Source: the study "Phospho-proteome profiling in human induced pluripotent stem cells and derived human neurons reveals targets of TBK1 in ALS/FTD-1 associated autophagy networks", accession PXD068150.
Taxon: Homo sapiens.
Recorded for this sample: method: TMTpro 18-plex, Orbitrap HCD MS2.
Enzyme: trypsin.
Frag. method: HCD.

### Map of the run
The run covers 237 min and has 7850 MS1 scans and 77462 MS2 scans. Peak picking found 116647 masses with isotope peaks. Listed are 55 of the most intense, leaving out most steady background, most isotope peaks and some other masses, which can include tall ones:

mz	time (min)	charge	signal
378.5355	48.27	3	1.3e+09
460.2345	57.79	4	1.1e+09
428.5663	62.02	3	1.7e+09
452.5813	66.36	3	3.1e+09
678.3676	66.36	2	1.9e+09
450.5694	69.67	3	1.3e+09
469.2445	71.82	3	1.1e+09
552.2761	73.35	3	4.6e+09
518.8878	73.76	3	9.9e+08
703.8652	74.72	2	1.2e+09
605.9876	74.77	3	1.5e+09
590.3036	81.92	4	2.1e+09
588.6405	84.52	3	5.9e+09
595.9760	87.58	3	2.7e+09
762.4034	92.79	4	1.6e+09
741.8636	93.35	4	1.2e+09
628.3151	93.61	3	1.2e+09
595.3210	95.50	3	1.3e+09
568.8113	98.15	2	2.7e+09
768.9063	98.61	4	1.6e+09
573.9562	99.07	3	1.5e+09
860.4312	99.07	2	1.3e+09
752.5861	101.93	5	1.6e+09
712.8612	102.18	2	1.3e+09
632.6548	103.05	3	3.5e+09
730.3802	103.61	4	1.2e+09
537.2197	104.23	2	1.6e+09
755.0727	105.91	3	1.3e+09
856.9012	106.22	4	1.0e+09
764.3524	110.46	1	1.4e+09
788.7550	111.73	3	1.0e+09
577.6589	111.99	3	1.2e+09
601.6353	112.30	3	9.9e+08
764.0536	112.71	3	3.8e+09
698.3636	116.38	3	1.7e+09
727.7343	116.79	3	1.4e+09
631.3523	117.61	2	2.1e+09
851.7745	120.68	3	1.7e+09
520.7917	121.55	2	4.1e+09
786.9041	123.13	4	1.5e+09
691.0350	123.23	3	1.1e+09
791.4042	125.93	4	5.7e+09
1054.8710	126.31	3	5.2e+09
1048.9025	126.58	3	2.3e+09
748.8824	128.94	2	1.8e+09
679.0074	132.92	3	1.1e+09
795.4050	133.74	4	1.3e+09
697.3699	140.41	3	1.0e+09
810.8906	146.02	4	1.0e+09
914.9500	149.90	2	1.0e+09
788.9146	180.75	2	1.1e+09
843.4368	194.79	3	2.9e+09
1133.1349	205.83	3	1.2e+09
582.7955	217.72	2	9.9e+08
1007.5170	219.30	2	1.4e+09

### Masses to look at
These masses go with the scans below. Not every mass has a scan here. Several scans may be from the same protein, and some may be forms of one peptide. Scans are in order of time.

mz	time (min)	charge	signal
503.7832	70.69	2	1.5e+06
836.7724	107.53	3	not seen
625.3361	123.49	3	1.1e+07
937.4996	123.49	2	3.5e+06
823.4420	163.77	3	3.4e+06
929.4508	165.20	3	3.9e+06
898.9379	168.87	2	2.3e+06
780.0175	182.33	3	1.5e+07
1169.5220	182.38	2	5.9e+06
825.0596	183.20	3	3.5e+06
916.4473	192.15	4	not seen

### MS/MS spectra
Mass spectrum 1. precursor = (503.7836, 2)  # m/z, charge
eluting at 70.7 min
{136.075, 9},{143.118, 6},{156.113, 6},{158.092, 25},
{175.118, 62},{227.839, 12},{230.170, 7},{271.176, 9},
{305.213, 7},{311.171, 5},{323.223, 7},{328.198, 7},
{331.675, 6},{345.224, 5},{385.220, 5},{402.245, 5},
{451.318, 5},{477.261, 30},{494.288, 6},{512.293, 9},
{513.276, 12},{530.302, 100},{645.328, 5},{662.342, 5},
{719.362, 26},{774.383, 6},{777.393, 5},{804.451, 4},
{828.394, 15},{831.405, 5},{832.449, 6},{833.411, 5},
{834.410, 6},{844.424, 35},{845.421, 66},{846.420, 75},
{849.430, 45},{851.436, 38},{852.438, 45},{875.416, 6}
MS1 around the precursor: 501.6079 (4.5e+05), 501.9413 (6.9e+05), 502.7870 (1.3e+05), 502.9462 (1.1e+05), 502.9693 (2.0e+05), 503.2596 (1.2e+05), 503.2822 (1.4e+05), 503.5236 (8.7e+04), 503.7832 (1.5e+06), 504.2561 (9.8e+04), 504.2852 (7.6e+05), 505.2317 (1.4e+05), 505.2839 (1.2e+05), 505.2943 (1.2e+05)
Ions assigned: 175.118 is y1 +R; 345.224 is y3 +GL; 402.245 is y4 +G; 530.302 is y5 +Q; 645.328 is y6 +D; 477.261 is b2 +[TMTpro]-GD; 662.342 is b4 +QG; 719.362 is b5 +G; 832.449 is b6 +L; 158.092 is y1-NH3; 271.176 is y2-NH3; 328.198 is y3-NH3; 385.220 is y4-NH3; 513.276 is y5-NH3; 804.451 is a6; 305.213 is intact tag
Call: [TMTpro]-GDQGGLR
Match confidence: 0.99
Protein: Semaphorin-4D (SEMA4D, Q92854)

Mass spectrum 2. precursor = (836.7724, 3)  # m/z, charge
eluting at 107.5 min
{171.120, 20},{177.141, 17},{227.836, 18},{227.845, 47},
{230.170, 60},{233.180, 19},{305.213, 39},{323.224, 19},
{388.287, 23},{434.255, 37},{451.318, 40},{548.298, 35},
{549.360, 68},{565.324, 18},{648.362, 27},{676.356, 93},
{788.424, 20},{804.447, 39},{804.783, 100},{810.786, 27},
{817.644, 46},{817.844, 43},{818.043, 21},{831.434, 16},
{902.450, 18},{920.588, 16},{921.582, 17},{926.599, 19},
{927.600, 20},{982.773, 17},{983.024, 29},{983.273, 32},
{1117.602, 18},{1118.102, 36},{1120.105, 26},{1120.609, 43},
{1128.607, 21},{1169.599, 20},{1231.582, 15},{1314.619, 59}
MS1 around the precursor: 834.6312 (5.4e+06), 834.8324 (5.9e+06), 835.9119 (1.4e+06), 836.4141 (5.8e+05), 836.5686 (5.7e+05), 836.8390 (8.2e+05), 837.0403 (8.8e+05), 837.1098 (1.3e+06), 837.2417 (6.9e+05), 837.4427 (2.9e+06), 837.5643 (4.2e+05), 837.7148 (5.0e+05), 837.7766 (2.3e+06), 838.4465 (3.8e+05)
Ions assigned: none made
Call: none found

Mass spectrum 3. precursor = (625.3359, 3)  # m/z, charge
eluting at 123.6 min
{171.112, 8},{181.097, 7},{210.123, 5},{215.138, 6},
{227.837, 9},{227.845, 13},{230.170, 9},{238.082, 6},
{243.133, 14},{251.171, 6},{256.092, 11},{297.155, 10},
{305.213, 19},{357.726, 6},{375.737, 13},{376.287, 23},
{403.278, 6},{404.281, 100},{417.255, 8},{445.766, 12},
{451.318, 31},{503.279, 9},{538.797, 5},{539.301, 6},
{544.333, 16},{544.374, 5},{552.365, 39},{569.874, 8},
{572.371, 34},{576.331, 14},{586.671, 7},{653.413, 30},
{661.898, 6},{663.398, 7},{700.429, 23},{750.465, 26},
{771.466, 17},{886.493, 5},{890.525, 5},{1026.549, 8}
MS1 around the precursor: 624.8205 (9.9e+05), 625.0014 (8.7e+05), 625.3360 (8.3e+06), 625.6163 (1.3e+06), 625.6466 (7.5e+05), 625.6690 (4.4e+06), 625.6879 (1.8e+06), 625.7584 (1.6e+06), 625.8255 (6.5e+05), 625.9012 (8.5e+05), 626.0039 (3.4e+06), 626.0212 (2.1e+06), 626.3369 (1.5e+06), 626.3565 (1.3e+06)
Ions assigned: 451.318 is y1 +K[TMTpro]; 552.365 is y2 +T; 653.413 is y3 +T; 750.465 is y4 +P; 375.737 is y4^2+; 404.281 is b1 +[TMTpro]-V; 572.371 is b3 +PA; 700.429 is b4 +Q; 771.466 is b5 +A; 886.493 is b6 +N[Deamidated]; 417.255 is y5-H3PO4^2+; 890.525 is y6-H3PO4; 445.766 is y6-H3PO4^2+; 503.279 is y7-H3PO4^2+; 538.797 is y8-H3PO4^2+; 1026.549 is b8-H3PO4; 376.287 is a1; 544.374 is a3; 297.155 is int PAQ; 305.213 is intact tag; 539.301 is y8-H3PO4^2+ isotope
Call: [TMTpro]-VPAQAN[Deamidated]GT[Phospho]PTTK[TMTpro]
Match confidence: 0.90
Protein: Myb-binding protein 1A (MYBBP1A, Q9BQG0)

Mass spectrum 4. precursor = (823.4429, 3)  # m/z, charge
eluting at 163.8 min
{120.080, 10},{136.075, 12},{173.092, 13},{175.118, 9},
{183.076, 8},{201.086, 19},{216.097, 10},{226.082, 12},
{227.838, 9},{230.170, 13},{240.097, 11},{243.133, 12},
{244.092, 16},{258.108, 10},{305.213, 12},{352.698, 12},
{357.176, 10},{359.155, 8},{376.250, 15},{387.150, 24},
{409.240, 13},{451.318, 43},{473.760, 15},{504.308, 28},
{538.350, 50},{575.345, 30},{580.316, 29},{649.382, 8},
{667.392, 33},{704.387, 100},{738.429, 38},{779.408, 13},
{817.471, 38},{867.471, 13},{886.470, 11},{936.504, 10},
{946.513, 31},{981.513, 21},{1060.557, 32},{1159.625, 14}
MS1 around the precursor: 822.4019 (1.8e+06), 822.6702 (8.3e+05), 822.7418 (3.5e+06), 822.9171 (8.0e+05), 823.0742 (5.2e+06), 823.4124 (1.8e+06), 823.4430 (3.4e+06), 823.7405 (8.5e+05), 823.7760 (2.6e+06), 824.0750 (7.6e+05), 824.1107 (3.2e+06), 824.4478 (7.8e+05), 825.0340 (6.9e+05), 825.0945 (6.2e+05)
Ions assigned: 451.318 is y1 +K[TMTpro]; 538.350 is y2 +S; 667.392 is y3 +E; 738.429 is y4 +A; 867.471 is y5 +E; 981.513 is y6 +N; 376.250 is b1 +[TMTpro]-A; 504.308 is b2 +Q; 575.345 is b3 +A; 704.387 is b4 +E; 817.471 is b5 +L; 946.513 is b6 +E; 1060.557 is b7 +N; 1159.625 is b8 +V; 649.382 is y3-H2O; 173.092 is int AE-CO; 183.076 is int AE-H2O; 201.086 is int AE; 216.097 is int SGA; 226.082 is int EN-H2O; 243.133 is int EL; 244.092 is int EN; 357.176 is int LEN; 305.213 is intact tag
Call: [TMTpro]-AQAELENVSGALNEAESK[TMTpro]
Match confidence: 0.99
Protein: Myosin-14 (MYH14, Q7Z406)

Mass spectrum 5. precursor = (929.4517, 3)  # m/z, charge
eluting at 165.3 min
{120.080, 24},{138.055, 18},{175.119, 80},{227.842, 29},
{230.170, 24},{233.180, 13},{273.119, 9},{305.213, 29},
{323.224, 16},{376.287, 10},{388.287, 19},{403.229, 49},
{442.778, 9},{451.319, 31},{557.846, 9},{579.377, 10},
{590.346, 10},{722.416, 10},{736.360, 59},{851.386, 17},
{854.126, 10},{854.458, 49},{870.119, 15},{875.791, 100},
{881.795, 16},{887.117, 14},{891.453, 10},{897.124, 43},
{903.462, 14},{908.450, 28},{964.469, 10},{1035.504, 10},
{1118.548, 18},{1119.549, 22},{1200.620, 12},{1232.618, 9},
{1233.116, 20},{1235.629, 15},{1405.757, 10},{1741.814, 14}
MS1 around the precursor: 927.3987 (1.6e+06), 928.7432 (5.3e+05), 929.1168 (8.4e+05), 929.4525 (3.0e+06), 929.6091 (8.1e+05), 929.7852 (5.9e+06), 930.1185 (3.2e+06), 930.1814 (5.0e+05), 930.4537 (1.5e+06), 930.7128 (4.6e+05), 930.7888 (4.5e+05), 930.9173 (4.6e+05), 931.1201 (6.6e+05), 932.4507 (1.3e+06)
Ions assigned: 175.119 is y1 +R; 403.229 is y3 +LD; 736.360 is y6 +AFD; 851.386 is y7 +D; 964.469 is y8 +L; 1035.504 is y9 +A; 442.778 is b2^2+ +[TMTpro]-M[Oxidation]K[TMTpro]; 273.119 is y2-NH3; 1118.548 is y10-CH4SO; 120.080 is imm F; 305.213 is intact tag; 1119.549 is y10-CH4SO isotope
Call: [TMTpro]-M[Oxidation]K[TMTpro]PAGS[Phospho]VNDM[Oxidation]ALDAFDLDR
Match confidence: 0.90
Protein: Ena/VASP-like protein (EVL, Q9UI08)

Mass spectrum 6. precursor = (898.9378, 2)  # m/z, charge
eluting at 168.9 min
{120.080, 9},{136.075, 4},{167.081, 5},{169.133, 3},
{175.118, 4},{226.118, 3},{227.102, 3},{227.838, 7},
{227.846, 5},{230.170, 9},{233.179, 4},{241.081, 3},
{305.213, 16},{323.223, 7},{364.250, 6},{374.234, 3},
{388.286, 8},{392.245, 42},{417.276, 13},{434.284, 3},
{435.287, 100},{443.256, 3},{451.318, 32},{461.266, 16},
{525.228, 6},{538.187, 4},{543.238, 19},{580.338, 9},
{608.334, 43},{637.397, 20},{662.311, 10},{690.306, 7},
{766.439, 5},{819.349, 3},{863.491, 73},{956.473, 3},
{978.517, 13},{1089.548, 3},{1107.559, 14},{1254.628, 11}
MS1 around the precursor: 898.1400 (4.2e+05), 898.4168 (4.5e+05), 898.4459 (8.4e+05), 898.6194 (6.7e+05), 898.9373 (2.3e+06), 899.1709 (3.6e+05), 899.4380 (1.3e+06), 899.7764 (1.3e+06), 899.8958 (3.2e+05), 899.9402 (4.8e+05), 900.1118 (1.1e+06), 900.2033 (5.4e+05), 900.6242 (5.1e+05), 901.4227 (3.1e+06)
Ions assigned: 451.318 is y1 +K[TMTpro]; 637.397 is y2 +W; 766.439 is y3 +E; 863.491 is y4 +P; 978.517 is y5 +D; 1107.559 is y6 +E; 1254.628 is y7 +F; 392.245 is b1 +[TMTpro]-S; 543.238 is b2 +C[Trioxidation]; 690.306 is b3 +F; 819.349 is b4 +E; 1089.548 is y6-H2O; 525.228 is b2-H2O; 364.250 is a1; 662.311 is a3; 227.102 is int PE; 120.080 is imm F; 305.213 is intact tag
Call: [TMTpro]-SC[Trioxidation]FEDPEWK[TMTpro]
Match confidence: 0.90
Protein: Myb-binding protein 1A (MYBBP1A, Q9BQG0)

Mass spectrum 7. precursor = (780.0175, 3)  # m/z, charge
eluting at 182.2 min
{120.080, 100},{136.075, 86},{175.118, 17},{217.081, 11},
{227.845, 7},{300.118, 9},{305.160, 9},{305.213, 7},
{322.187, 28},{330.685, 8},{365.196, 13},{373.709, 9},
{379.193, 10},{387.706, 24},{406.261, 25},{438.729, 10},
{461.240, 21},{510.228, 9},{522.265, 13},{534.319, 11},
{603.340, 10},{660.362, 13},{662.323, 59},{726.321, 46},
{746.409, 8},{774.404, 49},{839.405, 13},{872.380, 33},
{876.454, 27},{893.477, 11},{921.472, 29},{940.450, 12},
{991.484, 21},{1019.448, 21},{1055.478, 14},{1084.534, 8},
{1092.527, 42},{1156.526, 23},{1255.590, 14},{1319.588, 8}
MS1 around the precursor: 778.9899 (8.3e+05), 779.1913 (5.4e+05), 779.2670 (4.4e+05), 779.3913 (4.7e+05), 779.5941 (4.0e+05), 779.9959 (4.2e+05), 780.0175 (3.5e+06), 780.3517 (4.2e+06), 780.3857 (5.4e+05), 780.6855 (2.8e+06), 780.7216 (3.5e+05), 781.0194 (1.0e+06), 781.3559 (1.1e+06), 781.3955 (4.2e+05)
Ions assigned: 175.118 is y1 +R; 322.187 is y2 +F; 522.265 is y4 +AE; 726.321 is y6 +GM[Oxidation]; 839.405 is y7 +L; 940.450 is y8 +T; 1055.478 is y9 +D; 1156.526 is y10 +T; 1319.588 is y11 +Y; 406.261 is b1 +[TMTpro]-T; 534.319 is b2 +Q; 872.380 is b5 +S[Phospho]GN; 1019.448 is b6 +F; 305.160 is y2-NH3; 662.323 is y6-CH4SO; 876.454 is y8-CH4SO; 991.484 is y9-CH4SO; 1092.527 is y10-CH4SO; 1255.590 is y11-CH4SO; 603.340 is b3-H3PO4; 660.362 is b4-H3PO4; 774.404 is b5-H3PO4; 921.472 is b6-H3PO4; 1084.534 is b7-H3PO4; 217.081 is int TD; 120.080 is imm F; 136.075 is imm Y; 305.213 is intact tag
Call: [TMTpro]-TQS[Phospho]GNFYTDTLGM[Oxidation]AEFR
Match confidence: 0.99
Protein: Liprin-beta-2 (PPFIBP2, Q8ND30)

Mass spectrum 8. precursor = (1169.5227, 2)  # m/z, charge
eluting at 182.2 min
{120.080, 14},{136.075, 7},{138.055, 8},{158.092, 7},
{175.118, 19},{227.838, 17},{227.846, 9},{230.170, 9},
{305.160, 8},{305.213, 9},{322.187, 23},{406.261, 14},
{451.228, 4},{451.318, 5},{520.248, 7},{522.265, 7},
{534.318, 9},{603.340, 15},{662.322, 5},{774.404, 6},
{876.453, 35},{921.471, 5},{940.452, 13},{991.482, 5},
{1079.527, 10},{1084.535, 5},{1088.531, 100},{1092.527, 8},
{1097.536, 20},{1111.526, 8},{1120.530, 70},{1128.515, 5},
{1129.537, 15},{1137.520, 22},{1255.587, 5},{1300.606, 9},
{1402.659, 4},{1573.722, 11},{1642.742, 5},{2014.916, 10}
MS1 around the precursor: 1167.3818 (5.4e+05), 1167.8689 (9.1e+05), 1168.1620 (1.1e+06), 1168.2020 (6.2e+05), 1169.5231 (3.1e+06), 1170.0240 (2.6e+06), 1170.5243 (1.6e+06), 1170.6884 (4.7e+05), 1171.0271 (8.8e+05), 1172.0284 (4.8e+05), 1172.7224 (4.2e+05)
The same neutral mass as scan 7, at another charge and at about the same time. Shared peaks include that scan's b1, b2, y1, y2, y4 and y8.
Ions assigned: 175.118 is y1 +R; 322.187 is y2 +F; 451.228 is y3 +E; 522.265 is y4 +A; 940.452 is y8; 406.261 is b1 +[TMTpro]-T; 534.318 is b2 +Q; 158.092 is y1-NH3; 305.160 is y2-NH3; 662.322 is y6-CH4SO; 876.453 is y8-CH4SO; 991.482 is y9-CH4SO; 1092.527 is y10-CH4SO; 1255.587 is y11-CH4SO; 1402.659 is y12-CH4SO; 1573.722 is y14-CH4SO; 603.340 is b3-H3PO4; 774.404 is b5-H3PO4; 921.471 is b6-H3PO4; 1084.535 is b7-H3PO4; 1300.606 is b9-H3PO4; 1120.530 is precursor-H3PO4^2+; 1137.520 is precursor-CH4SO^2+; 120.080 is imm F; 136.075 is imm Y; 305.213 is intact tag
Call: [TMTpro]-TQS[Phospho]GNFYTDTLGM[Oxidation]AEFR
Match confidence: 0.99
Protein: Liprin-beta-2 (PPFIBP2, Q8ND30)

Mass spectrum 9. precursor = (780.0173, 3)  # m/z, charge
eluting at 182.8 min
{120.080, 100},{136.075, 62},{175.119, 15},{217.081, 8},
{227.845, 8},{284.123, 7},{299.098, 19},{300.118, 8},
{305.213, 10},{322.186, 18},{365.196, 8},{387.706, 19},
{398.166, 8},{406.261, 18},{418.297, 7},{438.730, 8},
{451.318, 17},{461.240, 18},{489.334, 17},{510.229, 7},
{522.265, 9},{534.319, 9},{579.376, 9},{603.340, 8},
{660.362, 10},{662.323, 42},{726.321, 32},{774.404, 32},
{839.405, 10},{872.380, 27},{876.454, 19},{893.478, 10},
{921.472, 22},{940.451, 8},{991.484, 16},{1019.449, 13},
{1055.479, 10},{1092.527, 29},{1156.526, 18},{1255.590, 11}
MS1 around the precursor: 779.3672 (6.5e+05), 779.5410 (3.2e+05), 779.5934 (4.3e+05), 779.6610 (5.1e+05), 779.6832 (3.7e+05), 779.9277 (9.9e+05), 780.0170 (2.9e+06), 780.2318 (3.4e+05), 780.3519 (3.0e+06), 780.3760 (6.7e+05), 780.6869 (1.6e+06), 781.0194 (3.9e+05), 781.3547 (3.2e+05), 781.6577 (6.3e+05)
Same precursor as scan 7. Shared peaks include that scan's y1, y2, y4, y6, y7, y8, y9 and y10.
Ions assigned: 175.119 is y1 +R; 322.186 is y2 +F; 522.265 is y4 +AE; 726.321 is y6 +GM[Oxidation]; 839.405 is y7 +L; 940.451 is y8 +T; 1055.479 is y9 +D; 1156.526 is y10 +T; 406.261 is b1 +[TMTpro]-T; 534.319 is b2 +Q; 872.380 is b5 +S[Phospho]GN; 1019.449 is b6 +F; 662.323 is y6-CH4SO; 876.454 is y8-CH4SO; 991.484 is y9-CH4SO; 1092.527 is y10-CH4SO; 1255.590 is y11-CH4SO; 603.340 is b3-H3PO4; 660.362 is b4-H3PO4; 774.404 is b5-H3PO4; 921.472 is b6-H3PO4; 217.081 is int TD; 120.080 is imm F; 136.075 is imm Y; 305.213 is intact tag
Call: [TMTpro]-TQS[Phospho]GNFYTDTLGM[Oxidation]AEFR
Match confidence: 0.99
Protein: Liprin-beta-2 (PPFIBP2, Q8ND30)

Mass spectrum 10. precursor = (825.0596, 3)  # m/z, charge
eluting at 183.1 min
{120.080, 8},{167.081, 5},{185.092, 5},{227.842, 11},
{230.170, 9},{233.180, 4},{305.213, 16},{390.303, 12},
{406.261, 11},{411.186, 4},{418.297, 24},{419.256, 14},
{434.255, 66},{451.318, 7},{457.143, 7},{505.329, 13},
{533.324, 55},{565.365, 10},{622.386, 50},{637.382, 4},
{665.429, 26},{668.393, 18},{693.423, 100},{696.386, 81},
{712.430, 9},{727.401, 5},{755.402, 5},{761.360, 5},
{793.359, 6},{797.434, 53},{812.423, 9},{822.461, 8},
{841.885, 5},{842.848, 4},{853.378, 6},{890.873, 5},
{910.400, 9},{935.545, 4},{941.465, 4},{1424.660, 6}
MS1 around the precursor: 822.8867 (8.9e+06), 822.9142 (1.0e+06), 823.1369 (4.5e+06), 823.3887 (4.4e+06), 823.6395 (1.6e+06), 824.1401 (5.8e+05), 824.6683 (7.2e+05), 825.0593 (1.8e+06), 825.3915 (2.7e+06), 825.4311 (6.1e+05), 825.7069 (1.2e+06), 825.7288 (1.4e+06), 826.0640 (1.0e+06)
Ions assigned: 457.143 is y3 +RDS[Phospho]; 853.378 is y7; 910.400 is y8 +G; 890.873 is y16^2+; 418.297 is b1 +[TMTpro]-I; 565.365 is b2 +F; 622.386 is b3 +G; 693.423 is b4 +A; 755.402 is y7-H3PO4; 812.423 is y8-H3PO4; 941.465 is y9-H3PO4; 793.359 is y15-H3PO4^2+; 841.885 is y16-H3PO4^2+; 390.303 is a1; 665.429 is a4; 411.186 is int PPSE; 120.080 is imm F; 305.213 is intact tag
Call: [TMTpro]-IFGAPPPSESM[Oxidation]EGPSLVRDS[Phospho]
Match confidence: 0.45
Other candidates: [TMTpro]-IFGAPPPSESM[Oxidation]EGPS[Phospho]LVRDS 0.40
These differ only in where the modification sits.
Protein: Activator of basal transcription 1 (ABT1, Q9ULW3)

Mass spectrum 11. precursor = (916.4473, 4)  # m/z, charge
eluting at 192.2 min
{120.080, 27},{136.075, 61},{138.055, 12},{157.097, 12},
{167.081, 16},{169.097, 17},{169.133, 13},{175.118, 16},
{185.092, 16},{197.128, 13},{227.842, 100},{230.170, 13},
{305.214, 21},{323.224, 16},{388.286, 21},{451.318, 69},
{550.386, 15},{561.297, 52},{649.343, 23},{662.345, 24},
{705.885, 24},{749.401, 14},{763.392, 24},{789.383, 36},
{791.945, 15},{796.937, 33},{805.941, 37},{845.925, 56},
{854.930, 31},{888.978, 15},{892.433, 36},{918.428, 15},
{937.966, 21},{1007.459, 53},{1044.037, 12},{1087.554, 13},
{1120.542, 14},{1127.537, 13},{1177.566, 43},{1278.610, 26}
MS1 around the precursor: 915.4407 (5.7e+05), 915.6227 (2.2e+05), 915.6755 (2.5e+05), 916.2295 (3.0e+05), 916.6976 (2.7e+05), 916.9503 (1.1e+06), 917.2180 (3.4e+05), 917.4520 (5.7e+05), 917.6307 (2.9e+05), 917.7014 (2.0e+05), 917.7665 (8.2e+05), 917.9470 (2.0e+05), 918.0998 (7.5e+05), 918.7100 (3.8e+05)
Ions assigned: 175.118 is y1 +R; 561.297 is y5; 662.345 is y6 +T; 763.392 is y7 +T; 892.433 is y8 +E; 1007.459 is y9 +D; 1120.542 is y10 +L; 1177.566 is y11 +G; 1278.610 is y12 +T; 854.930 is b12^2+; 649.343 is b9-H3PO4^2+; 705.885 is b10-H3PO4^2+; 749.401 is b11-H3PO4^2+; 789.383 is b11-H2O^2+; 805.941 is b12-H3PO4^2+; 845.925 is b12-H2O^2+; 937.966 is b14-H2O^2+; 1044.037 is b16-H3PO4^2+; 1087.554 is b17-H3PO4^2+; 1127.537 is b17-H2O^2+; 157.097 is int PS-CO; 167.081 is int PS-H2O; 185.092 is int PS; 136.075 is imm Y; 305.214 is intact tag
Call: [TMTpro]-GEEQNPRLS[Phospho]ISLPSYESLTGLDETTPTSTR
Match confidence: 0.98
Protein: Transmembrane protein 51 (TMEM51, Q9NW97)

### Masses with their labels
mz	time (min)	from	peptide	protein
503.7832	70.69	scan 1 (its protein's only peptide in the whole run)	[TMTpro]-GDQGGLR	SEMA4D (rests on one peptide)
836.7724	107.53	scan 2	unassigned	-
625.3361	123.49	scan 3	[TMTpro]-VPAQAN[Deamidated]GT[Phospho]PTTK[TMTpro]	MYBBP1A
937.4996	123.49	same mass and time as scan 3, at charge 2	[TMTpro]-VPAQAN[Deamidated]GT[Phospho]PTTK[TMTpro]	MYBBP1A
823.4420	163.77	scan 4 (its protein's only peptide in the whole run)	[TMTpro]-AQAELENVSGALNEAESK[TMTpro]	MYH14 (rests on one peptide)
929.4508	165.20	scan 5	[TMTpro]-M[Oxidation]K[TMTpro]PAGS[Phospho]VNDM[Oxidation]ALDAFDLDR	EVL
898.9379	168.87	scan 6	[TMTpro]-SC[Trioxidation]FEDPEWK[TMTpro]	MYBBP1A
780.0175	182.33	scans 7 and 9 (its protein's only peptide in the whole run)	[TMTpro]-TQS[Phospho]GNFYTDTLGM[Oxidation]AEFR	PPFIBP2 (rests on one peptide)
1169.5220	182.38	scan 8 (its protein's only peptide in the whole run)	[TMTpro]-TQS[Phospho]GNFYTDTLGM[Oxidation]AEFR	PPFIBP2 (rests on one peptide)
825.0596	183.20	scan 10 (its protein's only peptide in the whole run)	[TMTpro]-IFGAPPPSESM[Oxidation]EGPSLVRDS[Phospho] (site uncertain)	ABT1 (rests on one peptide)
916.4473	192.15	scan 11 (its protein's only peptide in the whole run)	[TMTpro]-GEEQNPRLS[Phospho]ISLPSYESLTGLDETTPTSTR	TMEM51 (rests on one peptide)

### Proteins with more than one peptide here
- Scans 3 and 6: 2 peptides of Myb-binding protein 1A (MYBBP1A, Q9BQG0). These scans cover residues 1045-1053 and 1220-1231 of its 1328 residues.